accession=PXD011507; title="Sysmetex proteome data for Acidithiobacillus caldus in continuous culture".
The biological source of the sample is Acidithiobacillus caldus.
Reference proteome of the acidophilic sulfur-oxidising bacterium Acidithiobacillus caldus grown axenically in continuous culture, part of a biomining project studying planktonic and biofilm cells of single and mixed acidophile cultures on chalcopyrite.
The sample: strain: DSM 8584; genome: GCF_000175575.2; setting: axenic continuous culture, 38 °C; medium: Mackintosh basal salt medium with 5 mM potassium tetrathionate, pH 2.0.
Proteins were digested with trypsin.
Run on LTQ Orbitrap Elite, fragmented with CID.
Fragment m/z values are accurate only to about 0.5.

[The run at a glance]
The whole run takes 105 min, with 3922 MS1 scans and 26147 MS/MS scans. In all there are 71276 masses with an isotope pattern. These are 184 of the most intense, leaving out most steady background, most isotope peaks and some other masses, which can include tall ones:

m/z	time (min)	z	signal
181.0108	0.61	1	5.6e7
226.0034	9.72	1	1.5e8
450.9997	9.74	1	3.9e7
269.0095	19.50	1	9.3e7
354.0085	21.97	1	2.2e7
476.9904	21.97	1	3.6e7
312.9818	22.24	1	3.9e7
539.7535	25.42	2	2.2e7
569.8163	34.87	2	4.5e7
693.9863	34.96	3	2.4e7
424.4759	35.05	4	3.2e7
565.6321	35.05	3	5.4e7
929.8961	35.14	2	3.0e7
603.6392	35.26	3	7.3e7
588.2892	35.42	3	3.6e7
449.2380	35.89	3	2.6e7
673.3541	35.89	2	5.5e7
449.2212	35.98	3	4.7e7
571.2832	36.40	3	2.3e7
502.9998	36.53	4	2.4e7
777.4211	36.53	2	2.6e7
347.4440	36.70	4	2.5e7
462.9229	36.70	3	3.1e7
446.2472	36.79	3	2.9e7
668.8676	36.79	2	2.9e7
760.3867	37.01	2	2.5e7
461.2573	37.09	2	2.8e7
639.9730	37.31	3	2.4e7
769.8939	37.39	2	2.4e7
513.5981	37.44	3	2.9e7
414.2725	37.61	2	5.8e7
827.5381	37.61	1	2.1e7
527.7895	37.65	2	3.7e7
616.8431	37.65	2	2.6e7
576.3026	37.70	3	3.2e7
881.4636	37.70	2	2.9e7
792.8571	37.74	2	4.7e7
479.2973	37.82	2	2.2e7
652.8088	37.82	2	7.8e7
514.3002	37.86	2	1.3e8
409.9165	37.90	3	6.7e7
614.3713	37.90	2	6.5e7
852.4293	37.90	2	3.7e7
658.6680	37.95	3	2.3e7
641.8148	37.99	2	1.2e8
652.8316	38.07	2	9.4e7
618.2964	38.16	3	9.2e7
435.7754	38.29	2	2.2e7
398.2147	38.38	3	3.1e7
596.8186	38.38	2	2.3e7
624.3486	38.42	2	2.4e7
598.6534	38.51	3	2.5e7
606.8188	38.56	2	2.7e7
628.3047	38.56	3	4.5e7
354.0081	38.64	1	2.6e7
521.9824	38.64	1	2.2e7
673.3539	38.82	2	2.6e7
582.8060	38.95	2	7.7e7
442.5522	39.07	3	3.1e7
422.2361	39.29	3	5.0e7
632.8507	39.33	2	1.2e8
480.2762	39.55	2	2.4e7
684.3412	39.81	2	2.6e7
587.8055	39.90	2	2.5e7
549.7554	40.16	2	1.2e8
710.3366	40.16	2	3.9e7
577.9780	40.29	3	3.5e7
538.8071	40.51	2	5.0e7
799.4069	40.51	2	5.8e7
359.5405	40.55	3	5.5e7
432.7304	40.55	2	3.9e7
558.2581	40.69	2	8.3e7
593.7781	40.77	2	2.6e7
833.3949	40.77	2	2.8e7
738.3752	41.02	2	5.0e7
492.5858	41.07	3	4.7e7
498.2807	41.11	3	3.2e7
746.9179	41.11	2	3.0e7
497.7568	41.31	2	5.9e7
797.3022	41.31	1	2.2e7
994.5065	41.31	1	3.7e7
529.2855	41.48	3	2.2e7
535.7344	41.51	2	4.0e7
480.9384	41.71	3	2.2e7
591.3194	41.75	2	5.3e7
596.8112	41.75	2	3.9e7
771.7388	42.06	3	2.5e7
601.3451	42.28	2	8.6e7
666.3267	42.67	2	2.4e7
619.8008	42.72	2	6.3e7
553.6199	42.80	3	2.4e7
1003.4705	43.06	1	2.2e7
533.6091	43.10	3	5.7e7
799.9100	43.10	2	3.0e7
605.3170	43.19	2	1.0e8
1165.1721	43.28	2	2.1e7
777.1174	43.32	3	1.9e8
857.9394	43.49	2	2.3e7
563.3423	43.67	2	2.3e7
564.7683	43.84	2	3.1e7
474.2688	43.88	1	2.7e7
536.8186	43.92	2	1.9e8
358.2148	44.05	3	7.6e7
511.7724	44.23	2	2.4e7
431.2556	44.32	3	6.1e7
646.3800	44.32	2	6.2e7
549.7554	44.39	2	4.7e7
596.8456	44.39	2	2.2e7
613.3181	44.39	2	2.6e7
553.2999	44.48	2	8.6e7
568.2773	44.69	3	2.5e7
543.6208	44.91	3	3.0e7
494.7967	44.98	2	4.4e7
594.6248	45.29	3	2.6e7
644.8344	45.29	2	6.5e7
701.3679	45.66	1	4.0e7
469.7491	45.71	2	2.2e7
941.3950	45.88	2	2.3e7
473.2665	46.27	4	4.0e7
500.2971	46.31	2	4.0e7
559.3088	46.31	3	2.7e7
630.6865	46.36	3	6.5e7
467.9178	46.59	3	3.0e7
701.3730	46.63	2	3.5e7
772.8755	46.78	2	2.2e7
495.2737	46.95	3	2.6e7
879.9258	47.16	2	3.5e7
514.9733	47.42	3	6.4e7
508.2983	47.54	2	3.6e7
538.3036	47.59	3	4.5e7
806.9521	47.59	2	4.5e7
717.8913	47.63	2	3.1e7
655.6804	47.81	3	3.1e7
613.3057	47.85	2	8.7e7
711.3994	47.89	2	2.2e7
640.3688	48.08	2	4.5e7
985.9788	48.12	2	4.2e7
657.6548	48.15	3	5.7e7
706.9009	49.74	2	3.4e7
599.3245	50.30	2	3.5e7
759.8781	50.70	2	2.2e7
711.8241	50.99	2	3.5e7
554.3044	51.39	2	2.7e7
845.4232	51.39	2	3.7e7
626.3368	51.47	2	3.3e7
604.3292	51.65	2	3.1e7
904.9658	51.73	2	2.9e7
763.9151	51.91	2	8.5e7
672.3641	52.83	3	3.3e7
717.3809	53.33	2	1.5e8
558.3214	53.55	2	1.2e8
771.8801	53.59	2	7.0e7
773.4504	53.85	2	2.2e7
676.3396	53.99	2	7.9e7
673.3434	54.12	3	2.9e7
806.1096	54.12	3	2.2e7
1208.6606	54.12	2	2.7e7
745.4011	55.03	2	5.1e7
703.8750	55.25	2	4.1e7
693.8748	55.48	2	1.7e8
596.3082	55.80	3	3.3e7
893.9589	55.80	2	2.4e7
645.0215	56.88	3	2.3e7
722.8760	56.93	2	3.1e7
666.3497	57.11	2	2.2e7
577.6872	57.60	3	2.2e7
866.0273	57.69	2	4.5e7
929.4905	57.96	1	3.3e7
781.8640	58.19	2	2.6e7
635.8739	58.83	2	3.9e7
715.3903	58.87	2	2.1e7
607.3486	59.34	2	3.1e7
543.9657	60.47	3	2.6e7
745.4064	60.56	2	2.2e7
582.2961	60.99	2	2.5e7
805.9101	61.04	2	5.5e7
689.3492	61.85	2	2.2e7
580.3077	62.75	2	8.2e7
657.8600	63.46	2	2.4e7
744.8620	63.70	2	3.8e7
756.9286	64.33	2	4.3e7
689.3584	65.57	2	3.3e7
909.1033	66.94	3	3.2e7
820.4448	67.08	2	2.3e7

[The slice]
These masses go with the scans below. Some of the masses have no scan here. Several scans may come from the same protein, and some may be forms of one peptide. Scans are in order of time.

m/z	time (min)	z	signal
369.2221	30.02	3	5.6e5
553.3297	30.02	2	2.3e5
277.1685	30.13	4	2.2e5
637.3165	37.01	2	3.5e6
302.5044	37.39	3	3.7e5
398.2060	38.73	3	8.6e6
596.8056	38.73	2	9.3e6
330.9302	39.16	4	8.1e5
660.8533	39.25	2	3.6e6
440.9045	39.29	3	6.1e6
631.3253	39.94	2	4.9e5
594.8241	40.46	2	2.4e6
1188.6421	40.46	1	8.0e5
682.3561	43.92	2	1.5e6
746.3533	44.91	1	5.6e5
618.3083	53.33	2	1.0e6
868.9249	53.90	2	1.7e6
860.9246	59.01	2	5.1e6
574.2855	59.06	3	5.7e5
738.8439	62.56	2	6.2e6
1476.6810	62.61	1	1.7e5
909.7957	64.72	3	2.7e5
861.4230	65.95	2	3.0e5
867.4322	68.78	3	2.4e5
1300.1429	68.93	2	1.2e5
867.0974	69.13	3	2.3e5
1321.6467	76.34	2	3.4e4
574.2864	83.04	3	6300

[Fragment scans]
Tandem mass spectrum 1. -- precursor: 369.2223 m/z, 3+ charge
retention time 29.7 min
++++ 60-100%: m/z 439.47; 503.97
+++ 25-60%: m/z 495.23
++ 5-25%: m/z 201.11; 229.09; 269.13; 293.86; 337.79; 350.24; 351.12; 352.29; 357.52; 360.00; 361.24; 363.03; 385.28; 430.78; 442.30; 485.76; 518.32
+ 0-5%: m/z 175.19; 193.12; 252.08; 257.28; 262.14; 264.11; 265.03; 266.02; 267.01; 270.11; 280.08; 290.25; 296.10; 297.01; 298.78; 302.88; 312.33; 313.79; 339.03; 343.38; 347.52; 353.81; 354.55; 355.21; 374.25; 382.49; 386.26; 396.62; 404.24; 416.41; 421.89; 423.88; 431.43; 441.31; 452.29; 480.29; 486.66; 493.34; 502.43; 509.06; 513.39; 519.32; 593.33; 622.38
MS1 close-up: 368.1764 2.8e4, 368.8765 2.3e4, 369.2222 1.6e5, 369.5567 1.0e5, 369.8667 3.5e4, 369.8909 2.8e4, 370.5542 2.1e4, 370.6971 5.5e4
Peptide matches:
#1 VENHLKPLR | very strong
From: SoxAX cytochrome complex subunit A (BAE27_09495, A0A1E7YLZ3)
Marked peaks: 503.97 y8++ | 439.47 y7++ | 385.28 y3 | 201.11 a2 | 352.29 b6-H2O++ | 229.09 b2 | 386.26 y3 13C | 593.33 b5 | 513.39 y4 | 175.19 y1

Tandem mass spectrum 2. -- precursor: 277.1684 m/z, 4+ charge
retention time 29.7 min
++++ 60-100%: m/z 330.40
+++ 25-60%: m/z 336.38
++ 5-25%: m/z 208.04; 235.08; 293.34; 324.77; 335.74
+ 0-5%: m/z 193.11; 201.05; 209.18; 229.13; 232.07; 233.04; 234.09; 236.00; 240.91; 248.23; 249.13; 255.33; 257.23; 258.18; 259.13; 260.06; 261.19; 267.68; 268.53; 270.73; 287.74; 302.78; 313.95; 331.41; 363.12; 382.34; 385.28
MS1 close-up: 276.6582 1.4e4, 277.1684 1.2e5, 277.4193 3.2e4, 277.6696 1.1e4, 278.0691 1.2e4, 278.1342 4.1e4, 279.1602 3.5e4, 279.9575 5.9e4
Peptide matches:
#1 VENHLKPLR | very strong
From: SoxAX cytochrome complex subunit A (BAE27_09495, A0A1E7YLZ3)
Marked peaks: 336.38 y8+++ | 293.34 y7+++ | 385.28 y3 | 313.95 y5++

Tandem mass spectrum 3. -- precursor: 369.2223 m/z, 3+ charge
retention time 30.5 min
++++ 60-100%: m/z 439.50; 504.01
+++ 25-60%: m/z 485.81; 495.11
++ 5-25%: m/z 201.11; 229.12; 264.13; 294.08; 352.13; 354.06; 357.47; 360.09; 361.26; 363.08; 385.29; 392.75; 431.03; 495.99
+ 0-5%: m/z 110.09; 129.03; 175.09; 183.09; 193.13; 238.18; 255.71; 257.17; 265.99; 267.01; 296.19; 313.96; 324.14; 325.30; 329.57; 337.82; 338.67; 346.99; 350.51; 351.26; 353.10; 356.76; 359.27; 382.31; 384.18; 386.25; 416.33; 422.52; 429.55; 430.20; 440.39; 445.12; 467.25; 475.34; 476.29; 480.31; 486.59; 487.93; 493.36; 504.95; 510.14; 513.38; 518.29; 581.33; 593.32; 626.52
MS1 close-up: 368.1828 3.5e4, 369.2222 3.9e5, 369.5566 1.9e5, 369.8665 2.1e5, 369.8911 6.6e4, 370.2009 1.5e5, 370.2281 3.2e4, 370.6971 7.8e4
Same precursor as scan 1. The peaks in common include scan 1's b2, b5, y1, y3, y4, y7++ and y8++.
Peptide matches:
#1 VENHLKPLR | very strong
From: SoxAX cytochrome complex subunit A (BAE27_09495, A0A1E7YLZ3)
Marked peaks: 504.01 y8++ | 439.50 y7++ | 385.29 y3 | 361.26 b6++ | 201.11 a2 | 229.12 b2 | 386.25 y3 13C | 110.09 immonium H | 513.38 y4 | 175.09 y1 | 480.31 b4 | 593.32 b5 | 626.52 y5

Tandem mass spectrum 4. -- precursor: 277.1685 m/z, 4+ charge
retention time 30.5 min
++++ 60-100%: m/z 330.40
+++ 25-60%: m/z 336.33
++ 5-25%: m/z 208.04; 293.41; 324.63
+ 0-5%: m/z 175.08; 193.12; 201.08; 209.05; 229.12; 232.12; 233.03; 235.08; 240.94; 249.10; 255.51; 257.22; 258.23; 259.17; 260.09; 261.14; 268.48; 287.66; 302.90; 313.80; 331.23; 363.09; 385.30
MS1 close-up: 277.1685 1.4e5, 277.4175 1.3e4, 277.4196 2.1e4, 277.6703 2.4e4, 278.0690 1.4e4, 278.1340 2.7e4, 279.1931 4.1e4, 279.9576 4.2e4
Same precursor as scan 2. Shared peaks include that scan's y3, y5++, y7+++ and y8+++.
Peptide matches:
#1 VENHLKPLR | very strong
From: SoxAX cytochrome complex subunit A (BAE27_09495, A0A1E7YLZ3)
Marked peaks: 336.33 y8+++ | 293.41 y7+++ | 385.30 y3 | 313.80 y5++

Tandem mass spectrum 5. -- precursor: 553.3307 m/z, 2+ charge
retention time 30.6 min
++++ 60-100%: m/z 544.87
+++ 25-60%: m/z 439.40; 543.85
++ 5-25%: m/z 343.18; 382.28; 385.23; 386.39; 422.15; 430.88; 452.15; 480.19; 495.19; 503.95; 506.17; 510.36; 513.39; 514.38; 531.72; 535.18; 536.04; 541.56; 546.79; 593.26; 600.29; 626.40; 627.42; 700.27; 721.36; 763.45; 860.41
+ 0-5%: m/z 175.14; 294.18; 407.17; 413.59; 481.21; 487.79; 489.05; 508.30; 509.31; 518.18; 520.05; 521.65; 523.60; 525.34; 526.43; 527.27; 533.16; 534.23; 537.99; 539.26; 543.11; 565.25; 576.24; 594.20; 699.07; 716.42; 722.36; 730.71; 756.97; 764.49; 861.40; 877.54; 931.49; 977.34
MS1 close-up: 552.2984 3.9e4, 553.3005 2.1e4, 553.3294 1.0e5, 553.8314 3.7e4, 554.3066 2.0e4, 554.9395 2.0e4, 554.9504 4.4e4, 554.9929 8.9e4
The same neutral mass as scan 1, at another charge. Recurring here: scan 1's b5, y1, y3, y4, y7++ and y8++.
Peptide matches:
#1 VENHLKPLR | very strong
From: SoxAX cytochrome complex subunit A (BAE27_09495, A0A1E7YLZ3)
Marked peaks: 439.40 y7++ | 513.39 y4 | 385.23 y3 | 626.40 y5 | 593.26 b5 | 382.28 y6++ | 503.95 y8++ | 480.19 b4 | 721.36 b6 | 627.42 y5 13C | 452.15 a4 | 343.18 b3 | 763.45 y6 | 514.38 y4 13C | 386.39 y3 13C | 565.25 a5 | 594.20 b5 13C | 931.49 b8 | 877.54 y7 | 764.49 y6 13C | 722.36 b6 13C | 175.14 y1 | 576.24 b5-NH3

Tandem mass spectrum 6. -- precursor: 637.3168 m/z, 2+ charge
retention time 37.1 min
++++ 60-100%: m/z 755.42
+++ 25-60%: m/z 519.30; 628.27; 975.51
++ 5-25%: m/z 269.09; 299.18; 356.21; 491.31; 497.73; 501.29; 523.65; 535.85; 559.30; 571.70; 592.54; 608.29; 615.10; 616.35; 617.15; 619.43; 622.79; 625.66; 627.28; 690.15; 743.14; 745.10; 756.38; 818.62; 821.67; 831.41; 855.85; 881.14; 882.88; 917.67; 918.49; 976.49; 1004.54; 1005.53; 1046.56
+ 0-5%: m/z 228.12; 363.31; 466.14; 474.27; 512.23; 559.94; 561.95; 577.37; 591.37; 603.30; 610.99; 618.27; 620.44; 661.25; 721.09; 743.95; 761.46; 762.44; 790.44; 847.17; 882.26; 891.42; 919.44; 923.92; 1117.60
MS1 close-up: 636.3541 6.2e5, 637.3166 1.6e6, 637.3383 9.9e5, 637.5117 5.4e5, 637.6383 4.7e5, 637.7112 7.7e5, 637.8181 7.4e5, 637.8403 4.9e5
Peptide matches:
#1 GVAAGYPYYNAK | very strong
From: SoxAX cytochrome complex subunit A (BAE27_09495, A0A1E7YLZ3)
Marked peaks: 755.42 y6 | 628.27 precursor-H2O++ | 519.30 b6 | 975.51 y8 | 559.30 y10++ | 491.31 a6 | 918.49 y7 | 756.38 y6 13C | 501.29 b6-H2O | 523.65 y9++ | 1046.56 y9 | 299.18 b4 | 356.21 b5 | 616.35 b7 | 976.49 y8 13C | 228.12 b3 | 761.46 b8-H2O | 919.44 y7 13C | 1117.60 y10

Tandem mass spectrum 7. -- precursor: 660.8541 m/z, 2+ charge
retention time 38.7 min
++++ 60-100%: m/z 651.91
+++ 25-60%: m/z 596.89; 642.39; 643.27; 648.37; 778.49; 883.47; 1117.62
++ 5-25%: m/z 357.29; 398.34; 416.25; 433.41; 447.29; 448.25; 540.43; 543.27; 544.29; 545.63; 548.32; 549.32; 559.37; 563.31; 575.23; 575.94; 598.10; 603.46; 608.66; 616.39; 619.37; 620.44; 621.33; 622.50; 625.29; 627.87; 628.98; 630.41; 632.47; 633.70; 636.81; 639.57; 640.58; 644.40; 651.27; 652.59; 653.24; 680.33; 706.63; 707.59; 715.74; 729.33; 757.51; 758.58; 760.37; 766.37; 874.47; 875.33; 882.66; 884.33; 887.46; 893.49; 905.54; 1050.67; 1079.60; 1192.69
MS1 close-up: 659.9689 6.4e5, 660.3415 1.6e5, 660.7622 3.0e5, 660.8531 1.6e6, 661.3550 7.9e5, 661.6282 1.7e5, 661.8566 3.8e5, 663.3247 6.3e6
Peptide matches:
#1 KLWDSKFPDGK | very strong
From: SoxAX cytochrome complex subunit A (BAE27_09495, A0A1E7YLZ3)
Marked peaks: 651.91 precursor-H2O++ | 596.89 y10++ | 778.49 y7 | 1117.62 b9 | 1079.60 y9 | 893.49 y8 | 447.29 y8++ | 543.27 b4 | 758.58 b6 | 905.54 b7 | 416.25 y4 | 540.43 y9++ | 630.41 b5 | 563.31 y5 | 887.46 b7-H2O | 1192.69 y10 | 559.37 b9++ | 760.37 y7-H2O | 544.29 b4 13C | 398.34 y4-H2O

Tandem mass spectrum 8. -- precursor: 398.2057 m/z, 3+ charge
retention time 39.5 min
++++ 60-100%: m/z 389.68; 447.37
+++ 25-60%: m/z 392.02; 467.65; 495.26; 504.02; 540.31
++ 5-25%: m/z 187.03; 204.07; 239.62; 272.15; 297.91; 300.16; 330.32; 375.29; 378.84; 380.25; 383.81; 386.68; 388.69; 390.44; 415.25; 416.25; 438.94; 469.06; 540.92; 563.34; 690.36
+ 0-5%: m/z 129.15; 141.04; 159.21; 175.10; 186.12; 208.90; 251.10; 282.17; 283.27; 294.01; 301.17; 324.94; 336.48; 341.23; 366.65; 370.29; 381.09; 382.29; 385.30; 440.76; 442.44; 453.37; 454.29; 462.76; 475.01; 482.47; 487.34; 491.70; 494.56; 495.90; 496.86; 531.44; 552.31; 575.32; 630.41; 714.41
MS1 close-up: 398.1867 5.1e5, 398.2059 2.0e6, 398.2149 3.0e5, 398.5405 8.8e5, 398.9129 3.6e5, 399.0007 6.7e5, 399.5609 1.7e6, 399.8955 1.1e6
Against scan 7, this peptide measures about 128.10 Da lighter. The peaks in common include that scan's y5, y8++ and y9++. Moved by the same mass, divided by the ion's charge: scan 7's b4 to 415.25 (b3 here), b6 to 630.41 (b5 here), b9++ to 495.26 (b8++ here).
Peptide matches:
#1 LWDSKFPDGK | very strong
From: SoxAX cytochrome complex subunit A (BAE27_09495, A0A1E7YLZ3)
Marked peaks: 447.37 y8++ | 389.68 y7++ or b6++ | 540.31 y9++ | 495.26 b8++ | 300.16 b2 | 380.25 b6-H2O++ | 204.07 y2 | 415.25 b3 | 272.15 a2 | 563.34 y5 | 159.21 immonium W | 630.41 b5

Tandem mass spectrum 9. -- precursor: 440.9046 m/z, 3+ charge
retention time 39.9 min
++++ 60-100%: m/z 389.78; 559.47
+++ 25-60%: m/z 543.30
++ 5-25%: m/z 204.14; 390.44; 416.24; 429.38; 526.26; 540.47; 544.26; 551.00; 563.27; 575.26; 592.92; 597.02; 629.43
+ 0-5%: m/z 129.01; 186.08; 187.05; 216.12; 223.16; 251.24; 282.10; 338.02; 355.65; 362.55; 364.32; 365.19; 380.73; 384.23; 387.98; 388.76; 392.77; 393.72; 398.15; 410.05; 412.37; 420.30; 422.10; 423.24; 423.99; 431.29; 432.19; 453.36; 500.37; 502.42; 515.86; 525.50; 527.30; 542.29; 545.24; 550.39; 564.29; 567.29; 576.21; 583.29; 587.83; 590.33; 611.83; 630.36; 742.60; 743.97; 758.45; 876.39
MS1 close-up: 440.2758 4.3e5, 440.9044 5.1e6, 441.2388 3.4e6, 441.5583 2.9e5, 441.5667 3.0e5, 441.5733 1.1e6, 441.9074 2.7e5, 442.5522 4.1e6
The same neutral mass as scan 7, at another charge. Recurring here: that scan's b4, b6, b9++, y4, y5, y9++ and y10++.
Peptide matches:
#1 KLWDSKFPDGK | very strong
From: SoxAX cytochrome complex subunit A (BAE27_09495, A0A1E7YLZ3)
Marked peaks: 389.78 y7++ | 559.47 b9++ | 543.30 b4 | 204.14 y2 | 597.02 y10++ | 551.00 b9-NH3++ | 526.26 b4-NH3 | 563.27 y5 | 544.26 b4 13C | 416.24 y4 | 540.47 y9++ | 380.73 y7-H2O++ | 282.10 y5++ | 453.36 b7++ | 527.30 b4-NH3 13C | 564.29 y5 13C | 758.45 b6

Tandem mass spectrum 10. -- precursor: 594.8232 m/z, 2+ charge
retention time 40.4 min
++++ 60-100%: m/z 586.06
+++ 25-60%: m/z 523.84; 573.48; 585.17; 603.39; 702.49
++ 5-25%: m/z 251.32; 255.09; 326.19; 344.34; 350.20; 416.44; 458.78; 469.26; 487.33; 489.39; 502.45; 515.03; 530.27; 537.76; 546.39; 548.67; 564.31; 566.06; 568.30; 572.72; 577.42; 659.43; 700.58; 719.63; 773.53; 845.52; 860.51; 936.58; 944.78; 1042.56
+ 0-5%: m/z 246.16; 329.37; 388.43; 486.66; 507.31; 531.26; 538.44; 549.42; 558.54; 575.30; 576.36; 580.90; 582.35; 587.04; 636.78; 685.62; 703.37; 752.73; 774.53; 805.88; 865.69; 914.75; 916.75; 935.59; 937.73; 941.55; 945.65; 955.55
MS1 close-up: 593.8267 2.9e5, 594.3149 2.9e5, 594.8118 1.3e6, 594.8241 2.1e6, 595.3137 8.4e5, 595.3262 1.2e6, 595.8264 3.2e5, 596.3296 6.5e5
Peptide matches:
#1 AAWSAVNTLQK | very strong
From: a variant or close relative of SoxAX cytochrome complex subunit A (BAE27_09495, A0A1E7YLZ3)
Marked peaks: 586.06 precursor-H2O++ | 523.84 y9++ | 702.49 y6 | 603.39 y5 | 773.53 y7 | 487.33 b5 | 860.51 y8 | 515.03 y9-H2O++ | 1042.56 b10 | 469.26 b5-H2O | 489.39 y4 | 568.30 b6-H2O | 774.53 y7 13C | 703.37 y6 13C

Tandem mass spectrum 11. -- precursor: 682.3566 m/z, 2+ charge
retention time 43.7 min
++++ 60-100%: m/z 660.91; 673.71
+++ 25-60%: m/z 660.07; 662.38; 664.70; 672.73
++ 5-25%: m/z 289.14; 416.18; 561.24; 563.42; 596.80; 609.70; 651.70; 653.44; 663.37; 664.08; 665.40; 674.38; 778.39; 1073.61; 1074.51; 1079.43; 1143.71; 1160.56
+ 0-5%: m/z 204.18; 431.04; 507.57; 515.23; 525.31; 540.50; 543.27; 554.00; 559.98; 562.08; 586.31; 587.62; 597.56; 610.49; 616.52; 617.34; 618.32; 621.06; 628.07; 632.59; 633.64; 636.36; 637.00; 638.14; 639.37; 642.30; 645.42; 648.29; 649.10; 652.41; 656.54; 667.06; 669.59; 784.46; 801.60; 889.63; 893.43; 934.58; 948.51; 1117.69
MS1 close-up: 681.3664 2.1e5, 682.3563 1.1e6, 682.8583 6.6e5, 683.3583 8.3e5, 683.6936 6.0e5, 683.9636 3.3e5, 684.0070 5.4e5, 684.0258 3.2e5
Compared with scan 7, the neutral mass is about 43.00 Da heavier. The peaks in common include that scan's y4, y5, y7, y8, y9 and y10++. Shifted by that mass: that scan's b4 to 586.31, b7 to 948.51, b9 to 1160.56.
Peptide matches:
#1 (carb)-KLWDSKFPDGK | moderate
From: SoxAX cytochrome complex subunit A (BAE27_09495, A0A1E7YLZ3), if the peptide is right
Marked peaks: 673.71 precursor-H2O++ | 596.80 y10++ | 674.38 y6-NH3 | 609.70 b10++ | 778.39 y7 | 563.42 y5 | 1160.56 b9 | 416.18 y4 | 1079.43 y9 | 586.31 b4 | 893.43 y8 | 948.51 b7 | 784.46 b6-NH3 | 204.18 y2

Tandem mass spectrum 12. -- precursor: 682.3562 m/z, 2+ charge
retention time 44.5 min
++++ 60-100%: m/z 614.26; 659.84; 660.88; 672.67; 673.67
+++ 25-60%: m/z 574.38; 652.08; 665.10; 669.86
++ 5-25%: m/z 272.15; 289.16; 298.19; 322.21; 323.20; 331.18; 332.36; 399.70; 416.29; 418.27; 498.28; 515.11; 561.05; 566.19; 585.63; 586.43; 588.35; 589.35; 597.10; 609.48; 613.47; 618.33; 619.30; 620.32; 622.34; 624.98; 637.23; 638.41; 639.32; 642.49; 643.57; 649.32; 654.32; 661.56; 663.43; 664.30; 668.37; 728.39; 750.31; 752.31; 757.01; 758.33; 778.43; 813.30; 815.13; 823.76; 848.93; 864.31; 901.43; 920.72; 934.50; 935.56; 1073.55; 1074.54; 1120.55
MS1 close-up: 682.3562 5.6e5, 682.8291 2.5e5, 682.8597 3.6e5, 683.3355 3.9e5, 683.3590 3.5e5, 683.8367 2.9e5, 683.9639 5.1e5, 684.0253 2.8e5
Peptide matches: unidentified

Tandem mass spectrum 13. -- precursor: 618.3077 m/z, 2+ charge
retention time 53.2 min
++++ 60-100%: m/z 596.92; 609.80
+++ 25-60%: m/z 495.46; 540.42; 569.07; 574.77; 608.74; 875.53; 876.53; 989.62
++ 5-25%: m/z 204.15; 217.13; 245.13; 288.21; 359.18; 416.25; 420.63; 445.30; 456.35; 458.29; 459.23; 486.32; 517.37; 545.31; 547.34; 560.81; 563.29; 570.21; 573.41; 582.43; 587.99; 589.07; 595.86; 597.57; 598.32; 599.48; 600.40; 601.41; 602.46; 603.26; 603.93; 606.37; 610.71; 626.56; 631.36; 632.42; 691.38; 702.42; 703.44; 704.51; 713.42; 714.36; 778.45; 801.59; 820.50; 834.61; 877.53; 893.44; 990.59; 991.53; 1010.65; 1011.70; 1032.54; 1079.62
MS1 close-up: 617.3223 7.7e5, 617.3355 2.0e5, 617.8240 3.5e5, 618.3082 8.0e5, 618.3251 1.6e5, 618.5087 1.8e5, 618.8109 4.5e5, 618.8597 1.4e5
Compared with scan 8, the neutral mass is about 43.01 Da heavier. The peaks in common include that scan's y2, y5 and y9++. Moved by the same mass: that scan's b3 to 458.29.
Peptide matches:
#1 (carb)-LWDSKFPDGK | strong
From: SoxAX cytochrome complex subunit A (BAE27_09495, A0A1E7YLZ3)
Marked peaks: 609.80 precursor-H2O++ | 540.42 y9++ | 1032.54 b8 | 893.44 y8 | 563.29 y5 | 416.25 y4 | 778.45 y7 | 820.50 b6 | 545.31 b4 | 204.15 y2 | 458.29 b3 | 1079.62 y9 | 691.38 y6

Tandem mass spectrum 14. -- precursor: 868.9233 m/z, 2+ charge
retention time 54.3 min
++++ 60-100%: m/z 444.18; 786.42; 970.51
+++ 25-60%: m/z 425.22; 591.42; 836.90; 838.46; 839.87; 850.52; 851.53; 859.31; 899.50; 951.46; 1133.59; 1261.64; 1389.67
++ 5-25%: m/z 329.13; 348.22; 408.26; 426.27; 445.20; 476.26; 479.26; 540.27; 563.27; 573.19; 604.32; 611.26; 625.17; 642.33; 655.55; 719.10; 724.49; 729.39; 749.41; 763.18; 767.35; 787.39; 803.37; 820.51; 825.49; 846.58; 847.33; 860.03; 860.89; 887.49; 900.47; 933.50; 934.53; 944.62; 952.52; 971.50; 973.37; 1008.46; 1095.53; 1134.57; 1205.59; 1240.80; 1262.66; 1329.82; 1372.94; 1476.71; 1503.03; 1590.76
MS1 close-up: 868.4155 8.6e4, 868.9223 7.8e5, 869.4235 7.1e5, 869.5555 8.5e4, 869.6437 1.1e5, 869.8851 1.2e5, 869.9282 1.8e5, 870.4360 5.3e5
Peptide matches:
#1 M(ox)SLQQYALGSYAFNK | very strong
From: SoxAX cytochrome complex subunit A (BAE27_09495, A0A1E7YLZ3)
Marked peaks: 786.42 y7 | 970.51 y9 | 899.50 y8 | 1133.59 y10 | 1261.64 y11 | 1389.67 y12 | 838.46 b7 | 951.46 b8 | 729.39 y6 | 860.03 precursor-H2O++ | 479.26 y4 | 642.33 y5 | 604.32 b5 | 767.35 b6 | 971.50 y9 13C | 408.26 y3 | 933.50 b8-H2O | 348.22 b3 | 787.39 y7 13C | 1008.46 b9 | 749.41 b6-H2O | 900.47 y8 13C | 1476.71 b13 | 476.26 b4 | 1095.53 b10 | 1134.57 y10 13C | 1329.82 b12 | 1262.66 y11 13C | 1590.76 b14 | 625.17 y5-NH3

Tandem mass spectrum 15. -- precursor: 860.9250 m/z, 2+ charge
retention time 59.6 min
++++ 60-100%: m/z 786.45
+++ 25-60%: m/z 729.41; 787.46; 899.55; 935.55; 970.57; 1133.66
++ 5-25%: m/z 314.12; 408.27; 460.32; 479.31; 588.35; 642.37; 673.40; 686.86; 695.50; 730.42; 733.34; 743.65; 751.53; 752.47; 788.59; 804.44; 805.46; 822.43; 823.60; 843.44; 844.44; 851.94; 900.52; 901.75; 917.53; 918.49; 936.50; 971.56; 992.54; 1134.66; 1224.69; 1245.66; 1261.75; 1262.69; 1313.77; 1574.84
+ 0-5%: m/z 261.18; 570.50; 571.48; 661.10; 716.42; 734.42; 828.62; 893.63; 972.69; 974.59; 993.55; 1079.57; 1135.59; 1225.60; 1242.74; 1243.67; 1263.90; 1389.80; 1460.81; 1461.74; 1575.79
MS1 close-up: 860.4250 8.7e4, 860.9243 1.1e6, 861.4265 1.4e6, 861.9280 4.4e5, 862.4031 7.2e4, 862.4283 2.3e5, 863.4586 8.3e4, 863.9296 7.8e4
Relative to scan 14, this peptide measures about 16.00 Da lighter. Recurring here: that scan's y5, y6, y7, y8, y9, y10, y11 and y12. Shifted by that mass: that scan's b4 to 460.32, b5 to 588.35, b6 to 751.53, b7 to 822.43, b8 to 935.55.
Peptide matches:
#1 MSLQQYALGSYAFNK | very strong
From: SoxAX cytochrome complex subunit A (BAE27_09495, A0A1E7YLZ3)
Marked peaks: 786.45 y7 | 970.57 y9 | 899.55 y8 | 1133.66 y10 | 787.46 y7 13C | 729.41 y6 | 935.55 b8 | 900.52 y8 13C | 1134.66 y10 13C | 971.56 y9 13C | 751.53 b6 | 1261.75 y11 | 642.37 y5 | 822.43 b7 | 1262.69 y11 13C | 479.31 y4 | 752.47 b6 13C | 408.27 y3 | 730.42 y6 13C | 936.50 b8 13C | 588.35 b5 | 823.60 b7 13C | 804.44 b7-H2O | 460.32 b4 | 851.94 precursor-H2O++ | 992.54 b9 | 918.49 b8-NH3 | 695.50 y12++ | 1313.77 b12 | 1224.69 b11-H2O | 917.53 b8-H2O | 733.34 b6-H2O | 314.12 b3-H2O | 1574.84 b14 | 1242.74 b11 | 974.59 b9-H2O | 993.55 b9 13C | 1575.79 b14 13C | 1079.57 b10 | 1461.74 b13 13C | 1389.80 y12 | 1460.81 b13 | 261.18 y2

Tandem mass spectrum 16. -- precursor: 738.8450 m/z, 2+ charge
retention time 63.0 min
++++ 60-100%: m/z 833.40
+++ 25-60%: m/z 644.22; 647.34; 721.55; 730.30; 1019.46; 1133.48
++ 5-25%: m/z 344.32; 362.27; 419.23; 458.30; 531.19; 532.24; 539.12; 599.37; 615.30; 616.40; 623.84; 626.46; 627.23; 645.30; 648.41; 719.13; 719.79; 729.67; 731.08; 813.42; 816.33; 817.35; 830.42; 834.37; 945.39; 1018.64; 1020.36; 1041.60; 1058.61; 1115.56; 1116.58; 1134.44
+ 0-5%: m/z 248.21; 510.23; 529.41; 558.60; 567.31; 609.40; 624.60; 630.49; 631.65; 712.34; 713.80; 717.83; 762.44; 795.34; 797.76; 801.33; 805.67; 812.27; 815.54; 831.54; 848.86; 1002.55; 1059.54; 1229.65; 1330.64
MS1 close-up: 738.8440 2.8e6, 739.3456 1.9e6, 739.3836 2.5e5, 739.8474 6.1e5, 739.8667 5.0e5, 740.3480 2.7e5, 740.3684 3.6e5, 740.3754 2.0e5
Peptide matches:
#1 DDINWWDLGNTK | very strong
From: SoxAX cytochrome complex subunit A (BAE27_09495, A0A1E7YLZ3)
Marked peaks: 833.40 y7 | 644.22 b5 | 1019.46 y8 | 647.34 y6 | 730.30 precursor-H2O++ | 1133.48 y9 | 419.23 y4 | 834.37 y7 13C | 830.42 b6 | 532.24 y5 | 458.30 b4 | 616.40 a5 | 623.84 y10++ | 1134.44 y9 13C | 627.23 b5-NH3 | 1115.56 b9 | 1020.36 y8 13C | 1058.61 b8 | 344.32 b3 or y3-H2O | 362.27 y3 | 945.39 b7 | 813.42 b6-NH3 | 816.33 y7-NH3 | 1116.58 b9 13C | 648.41 y6 13C | 645.30 b5 13C | 626.46 b5-H2O | 817.35 y7-NH3 13C | 1041.60 b8-NH3 | 1002.55 y8-NH3 | 567.31 y9++ | 1330.64 b11 | 815.54 y7-H2O | 831.54 b6 13C | 1059.54 b8 13C | 510.23 y8++ | 248.21 y2 | 812.27 b6-H2O

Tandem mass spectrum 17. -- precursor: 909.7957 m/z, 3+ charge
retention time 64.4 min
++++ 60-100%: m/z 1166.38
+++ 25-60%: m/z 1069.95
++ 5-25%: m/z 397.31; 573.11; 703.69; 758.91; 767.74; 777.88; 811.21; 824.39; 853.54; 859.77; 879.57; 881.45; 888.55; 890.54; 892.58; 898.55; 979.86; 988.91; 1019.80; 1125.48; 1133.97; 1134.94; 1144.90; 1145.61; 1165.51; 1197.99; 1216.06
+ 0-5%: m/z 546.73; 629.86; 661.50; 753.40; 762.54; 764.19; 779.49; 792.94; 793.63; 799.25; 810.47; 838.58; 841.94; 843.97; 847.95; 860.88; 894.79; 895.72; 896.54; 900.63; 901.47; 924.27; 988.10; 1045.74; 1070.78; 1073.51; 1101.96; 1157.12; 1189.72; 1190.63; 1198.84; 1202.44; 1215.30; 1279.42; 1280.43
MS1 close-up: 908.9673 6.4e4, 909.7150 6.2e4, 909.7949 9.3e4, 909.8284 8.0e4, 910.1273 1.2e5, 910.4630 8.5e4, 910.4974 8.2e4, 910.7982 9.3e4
Peptide matches:
#1 GLYQQYQEAIQFNPGDLTLSEGKK | very strong
From: SoxAX cytochrome complex subunit A (BAE27_09495, A0A1E7YLZ3)
Marked peaks: 1069.95 y19++ | 1133.97 b20++ or y20++ | 853.54 a7 or y22+++ | 1197.99 y21++ | 767.74 y14++ | 573.11 y11++ or b5-NH3 | 881.45 b7 | 988.10 y18++ | 629.86 y12++ | 661.50 y6 | 762.54 y7 | 753.40 b6

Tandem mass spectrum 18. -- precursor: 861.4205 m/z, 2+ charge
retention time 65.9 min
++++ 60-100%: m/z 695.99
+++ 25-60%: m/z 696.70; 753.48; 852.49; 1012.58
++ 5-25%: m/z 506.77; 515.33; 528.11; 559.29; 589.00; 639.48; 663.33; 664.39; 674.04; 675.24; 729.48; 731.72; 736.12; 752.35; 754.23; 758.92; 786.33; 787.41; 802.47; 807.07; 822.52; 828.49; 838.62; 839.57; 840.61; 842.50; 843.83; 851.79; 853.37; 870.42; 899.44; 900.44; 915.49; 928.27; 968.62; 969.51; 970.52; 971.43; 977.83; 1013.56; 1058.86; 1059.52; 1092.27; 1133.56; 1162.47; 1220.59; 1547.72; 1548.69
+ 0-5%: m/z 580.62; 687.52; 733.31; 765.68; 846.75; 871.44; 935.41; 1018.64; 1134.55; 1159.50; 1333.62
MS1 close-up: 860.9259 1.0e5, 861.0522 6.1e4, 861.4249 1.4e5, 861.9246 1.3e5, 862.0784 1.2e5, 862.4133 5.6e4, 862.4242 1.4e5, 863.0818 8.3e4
Peptide matches:
#1 MSLQQYALGSYAFNK at M+1 | very weak
#2 MSLQQ(deam)YALGSYAFNK | very weak
#3 MSLQ(deam)QYALGSYAFNK | very weak
#4 MSLQQYALGSYAFN(deam)K | very weak
From: SoxAX cytochrome complex subunit A (BAE27_09495, A0A1E7YLZ3), if the peptide is right
Marked peaks (top candidate): 786.33 y7 | 970.52 y9 | 899.44 y8 | 787.41 y7 13C | 900.44 y8 13C | 822.52 b7 | 971.43 y9 13C | 1133.56 y10 | 729.48 y6 | 1134.55 y10 13C | 935.41 b8 | 733.31 b6-H2O

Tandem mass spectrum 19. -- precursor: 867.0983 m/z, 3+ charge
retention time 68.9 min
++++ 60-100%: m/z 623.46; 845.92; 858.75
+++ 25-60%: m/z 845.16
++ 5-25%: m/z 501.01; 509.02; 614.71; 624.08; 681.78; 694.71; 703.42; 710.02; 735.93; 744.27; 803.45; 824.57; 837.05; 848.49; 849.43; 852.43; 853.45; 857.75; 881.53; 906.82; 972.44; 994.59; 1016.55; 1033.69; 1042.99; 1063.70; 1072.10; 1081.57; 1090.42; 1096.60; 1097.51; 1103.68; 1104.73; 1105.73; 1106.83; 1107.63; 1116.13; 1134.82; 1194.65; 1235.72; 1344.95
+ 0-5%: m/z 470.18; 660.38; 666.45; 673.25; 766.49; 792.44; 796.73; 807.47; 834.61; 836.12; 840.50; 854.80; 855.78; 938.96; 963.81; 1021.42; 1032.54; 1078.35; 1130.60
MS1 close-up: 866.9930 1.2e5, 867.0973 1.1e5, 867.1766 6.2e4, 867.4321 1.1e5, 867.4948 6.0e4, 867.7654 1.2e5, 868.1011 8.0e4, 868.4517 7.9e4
Peptide matches:
#1 GLYQQYQEAIQFNPGDLTLSEGK | weak
From: SoxAX cytochrome complex subunit A (BAE27_09495, A0A1E7YLZ3), if the peptide is right
Marked peaks: 1016.55 y10 | 1194.65 b10 | 1081.57 b9 | 703.42 y13++ | 881.53 b7 | 1130.60 y11 | 792.44 b13++

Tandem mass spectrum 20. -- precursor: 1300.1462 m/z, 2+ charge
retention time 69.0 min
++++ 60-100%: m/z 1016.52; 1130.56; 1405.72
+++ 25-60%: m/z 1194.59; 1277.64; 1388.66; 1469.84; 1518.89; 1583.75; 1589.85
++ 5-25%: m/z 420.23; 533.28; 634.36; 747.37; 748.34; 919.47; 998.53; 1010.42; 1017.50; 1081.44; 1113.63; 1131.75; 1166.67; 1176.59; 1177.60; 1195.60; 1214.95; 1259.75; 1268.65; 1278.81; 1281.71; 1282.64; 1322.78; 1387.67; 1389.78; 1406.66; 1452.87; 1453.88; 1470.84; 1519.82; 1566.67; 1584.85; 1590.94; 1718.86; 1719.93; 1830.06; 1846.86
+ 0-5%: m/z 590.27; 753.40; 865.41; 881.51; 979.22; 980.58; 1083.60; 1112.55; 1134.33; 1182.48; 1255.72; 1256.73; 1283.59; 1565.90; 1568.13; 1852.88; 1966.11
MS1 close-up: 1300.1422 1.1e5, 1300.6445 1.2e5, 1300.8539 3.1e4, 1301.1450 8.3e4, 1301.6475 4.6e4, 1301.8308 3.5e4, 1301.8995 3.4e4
Against scan 17, the neutral mass is about 128.09 Da lighter. Shared peaks include that scan's b6 and b7. Moved by the same mass: scan 17's y6 to 533.28 (y5 here), y7 to 634.36 (y6 here).
Peptide matches:
#1 GLYQQYQEAIQFNPGDLTLSEGK | very strong
From: SoxAX cytochrome complex subunit A (BAE27_09495, A0A1E7YLZ3)
Marked peaks: 1016.52 y10 | 1405.72 y13 | 1130.56 y11 | 1277.64 y12 | 1194.59 b10 | 1388.66 y13-NH3 | 1583.75 b13 | 1469.84 b12 | 1518.89 y14 | 1589.85 y15 | 1406.66 y13 13C | 1081.44 b9 | 1718.86 y16 | 1017.50 y10 13C | 1131.75 y11 13C | 1566.67 b13-NH3 | 1387.67 y13-H2O | 1846.86 y17 | 747.37 y7 | 1389.78 y13-NH3 13C | 1177.60 b10-NH3 | 1278.81 y12 13C | 634.36 y6 | 998.53 y10-H2O | 1322.78 b11 | 1176.59 b10-H2O | 1519.82 y14 13C | 1584.85 b13 13C | 1195.60 b10 13C | 1470.84 b12 13C | 1590.94 y15 13C | 919.47 y9 | 1010.42 b8 | 420.23 y4 | 748.34 y7 13C | 1259.75 y12-H2O | 533.28 y5 | 1113.63 y11-NH3 | 1166.67 a10 | 1966.11 b17 | 753.40 b6 | 1852.88 b16 | 590.27 b5 | 881.51 b7 | 1112.55 y11-H2O

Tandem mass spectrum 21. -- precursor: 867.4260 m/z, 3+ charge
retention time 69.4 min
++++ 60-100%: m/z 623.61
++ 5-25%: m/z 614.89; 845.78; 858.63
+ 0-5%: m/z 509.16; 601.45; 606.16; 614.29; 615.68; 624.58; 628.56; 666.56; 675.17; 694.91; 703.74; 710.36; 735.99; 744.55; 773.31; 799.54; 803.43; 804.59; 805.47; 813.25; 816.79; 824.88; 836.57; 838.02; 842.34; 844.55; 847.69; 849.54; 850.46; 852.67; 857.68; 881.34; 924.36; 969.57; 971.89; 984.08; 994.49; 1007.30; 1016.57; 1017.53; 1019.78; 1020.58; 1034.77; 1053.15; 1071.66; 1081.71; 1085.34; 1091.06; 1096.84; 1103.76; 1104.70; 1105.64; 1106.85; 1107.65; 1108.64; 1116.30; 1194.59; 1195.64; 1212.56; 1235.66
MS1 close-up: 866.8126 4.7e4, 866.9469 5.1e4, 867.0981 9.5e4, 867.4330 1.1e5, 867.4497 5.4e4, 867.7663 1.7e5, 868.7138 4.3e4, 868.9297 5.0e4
Peptide matches:
#1 GLYQQYQEAIQFN(deam)PGDLTLSEGK | very weak
#2 GLYQQYQEAIQ(deam)FNPGDLTLSEGK | very weak
From: SoxAX cytochrome complex subunit A (BAE27_09495, A0A1E7YLZ3), if the peptide is right
Marked peaks (top candidate): 703.74 y13++ | 1016.57 y10 | 1081.71 b9 | 1194.59 b10 | 1017.53 y10 13C | 1195.64 b10 13C

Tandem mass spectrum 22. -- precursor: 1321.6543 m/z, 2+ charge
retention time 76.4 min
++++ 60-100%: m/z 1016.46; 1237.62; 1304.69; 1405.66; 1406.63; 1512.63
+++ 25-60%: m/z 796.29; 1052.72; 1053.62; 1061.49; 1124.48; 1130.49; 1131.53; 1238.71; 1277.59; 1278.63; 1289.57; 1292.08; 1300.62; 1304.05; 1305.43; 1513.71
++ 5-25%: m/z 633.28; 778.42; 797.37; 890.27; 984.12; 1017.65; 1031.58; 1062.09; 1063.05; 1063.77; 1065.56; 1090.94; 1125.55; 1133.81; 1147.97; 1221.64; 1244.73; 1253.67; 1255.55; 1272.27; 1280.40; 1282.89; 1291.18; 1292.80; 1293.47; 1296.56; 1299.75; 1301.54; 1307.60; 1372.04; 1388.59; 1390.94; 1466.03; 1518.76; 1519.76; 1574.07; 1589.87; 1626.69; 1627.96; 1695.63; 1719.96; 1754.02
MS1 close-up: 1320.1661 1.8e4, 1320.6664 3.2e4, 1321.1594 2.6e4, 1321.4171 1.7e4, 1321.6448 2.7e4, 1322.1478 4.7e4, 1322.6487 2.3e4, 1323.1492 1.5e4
Peptide matches:
#1 (carb)-GLYQQYQEAIQFNPGDLTLSEGK | weak
From: SoxAX cytochrome complex subunit A (BAE27_09495, A0A1E7YLZ3), if the peptide is right
Marked peaks: 1405.66 y13 | 1237.62 b10 | 1406.63 y13 13C | 1512.63 b12 | 1016.46 y10 | 1130.49 y11 | 1513.71 b12 13C | 1124.48 b9 | 1277.59 y12 | 1131.53 y11 13C | 1238.71 b10 13C | 796.29 b6 | 1626.69 b13 | 1017.65 y10 13C | 633.28 b5 | 1388.59 y13-NH3 | 1125.55 b9 13C | 797.37 b6 13C | 1518.76 y14 | 1519.76 y14 13C | 1589.87 y15

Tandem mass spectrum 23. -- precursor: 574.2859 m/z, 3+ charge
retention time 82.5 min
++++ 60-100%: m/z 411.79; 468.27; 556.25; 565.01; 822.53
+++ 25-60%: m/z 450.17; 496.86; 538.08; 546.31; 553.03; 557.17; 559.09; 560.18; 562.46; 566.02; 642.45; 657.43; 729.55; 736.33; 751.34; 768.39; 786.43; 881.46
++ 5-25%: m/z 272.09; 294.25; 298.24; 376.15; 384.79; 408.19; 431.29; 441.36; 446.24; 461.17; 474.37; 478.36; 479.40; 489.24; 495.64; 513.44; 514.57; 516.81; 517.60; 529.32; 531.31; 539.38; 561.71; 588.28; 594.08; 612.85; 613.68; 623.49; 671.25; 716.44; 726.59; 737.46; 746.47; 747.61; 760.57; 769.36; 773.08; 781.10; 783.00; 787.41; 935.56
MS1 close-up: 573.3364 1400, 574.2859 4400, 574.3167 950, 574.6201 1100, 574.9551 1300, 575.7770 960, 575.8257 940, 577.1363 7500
Same neutral mass as scan 15, at another charge, but 23 min later. The peaks in common include scan 15's b6, b7, b8, y3, y4, y5, y6 and y7.
Peptide matches:
#1 MSLQQYALGSYAFNK | very strong
From: SoxAX cytochrome complex subunit A (BAE27_09495, A0A1E7YLZ3)
Marked peaks: 468.27 b8++ | 411.79 b7++ | 822.53 b7 | 786.43 y7 | 657.43 b12++ | 450.17 y8++ | 642.45 y5 | 496.86 b9++ | 751.34 b6 | 729.55 y6 | 588.28 b5 | 479.40 y4 | 787.41 y7 13C | 408.19 y3 | 935.56 b8

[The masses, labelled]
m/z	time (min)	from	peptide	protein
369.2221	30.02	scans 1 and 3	VENHLKPLR	SoxAX cytochrome complex subunit A (A0A1E7YLZ3)
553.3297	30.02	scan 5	VENHLKPLR	SoxAX cytochrome complex subunit A (A0A1E7YLZ3)
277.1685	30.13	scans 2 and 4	VENHLKPLR	SoxAX cytochrome complex subunit A (A0A1E7YLZ3)
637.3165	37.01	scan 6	GVAAGYPYYNAK	SoxAX cytochrome complex subunit A (A0A1E7YLZ3)
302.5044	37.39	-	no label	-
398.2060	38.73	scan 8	LWDSKFPDGK	SoxAX cytochrome complex subunit A (A0A1E7YLZ3)
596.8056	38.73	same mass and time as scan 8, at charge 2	LWDSKFPDGK	SoxAX cytochrome complex subunit A (A0A1E7YLZ3)
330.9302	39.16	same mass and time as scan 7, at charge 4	KLWDSKFPDGK	SoxAX cytochrome complex subunit A (A0A1E7YLZ3)
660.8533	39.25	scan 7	KLWDSKFPDGK	SoxAX cytochrome complex subunit A (A0A1E7YLZ3)
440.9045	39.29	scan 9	KLWDSKFPDGK	SoxAX cytochrome complex subunit A (A0A1E7YLZ3)
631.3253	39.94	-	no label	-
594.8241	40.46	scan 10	AAWSAVNTLQK	a variant or close relative of SoxAX cytochrome complex subunit A (A0A1E7YLZ3)
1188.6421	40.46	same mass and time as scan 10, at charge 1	AAWSAVNTLQK	a variant or close relative of SoxAX cytochrome complex subunit A (A0A1E7YLZ3)
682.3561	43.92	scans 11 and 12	(carb)-KLWDSKFPDGK (uncertain)	SoxAX cytochrome complex subunit A (A0A1E7YLZ3), if the peptide is right
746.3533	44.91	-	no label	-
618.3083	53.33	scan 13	(carb)-LWDSKFPDGK	SoxAX cytochrome complex subunit A (A0A1E7YLZ3)
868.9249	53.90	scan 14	M(ox)SLQQYALGSYAFNK	SoxAX cytochrome complex subunit A (A0A1E7YLZ3)
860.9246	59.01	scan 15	MSLQQYALGSYAFNK	SoxAX cytochrome complex subunit A (A0A1E7YLZ3)
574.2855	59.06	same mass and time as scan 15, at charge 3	MSLQQYALGSYAFNK	SoxAX cytochrome complex subunit A (A0A1E7YLZ3)
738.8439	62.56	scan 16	DDINWWDLGNTK	SoxAX cytochrome complex subunit A (A0A1E7YLZ3)
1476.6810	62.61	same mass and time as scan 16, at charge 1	DDINWWDLGNTK	SoxAX cytochrome complex subunit A (A0A1E7YLZ3)
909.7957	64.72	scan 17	GLYQQYQEAIQFNPGDLTLSEGKK	SoxAX cytochrome complex subunit A (A0A1E7YLZ3)
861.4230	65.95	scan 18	MSLQQYALGSYAFNK at M+1 (only a guess)	SoxAX cytochrome complex subunit A (A0A1E7YLZ3), if the peptide is right
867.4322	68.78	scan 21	GLYQQYQEAIQFN(deam)PGDLTLSEGK (only a guess)	SoxAX cytochrome complex subunit A (A0A1E7YLZ3), if the peptide is right
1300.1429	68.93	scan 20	GLYQQYQEAIQFNPGDLTLSEGK	SoxAX cytochrome complex subunit A (A0A1E7YLZ3)
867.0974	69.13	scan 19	GLYQQYQEAIQFNPGDLTLSEGK (uncertain)	SoxAX cytochrome complex subunit A (A0A1E7YLZ3), if the peptide is right
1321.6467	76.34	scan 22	(carb)-GLYQQYQEAIQFNPGDLTLSEGK (only a guess)	SoxAX cytochrome complex subunit A (A0A1E7YLZ3), if the peptide is right
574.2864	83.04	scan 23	MSLQQYALGSYAFNK	SoxAX cytochrome complex subunit A (A0A1E7YLZ3)

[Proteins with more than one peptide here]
- Scans 1, 2, 3, 4, 5, 6, 7, 8, 9, 10, 13, 14, 15, 16, 17, 20 and 23: 9 peptides of SoxAX cytochrome complex subunit A (BAE27_09495, A0A1E7YLZ3) or of its close relatives. Scans 11, 18, 19, 21 and 22 may belong here too.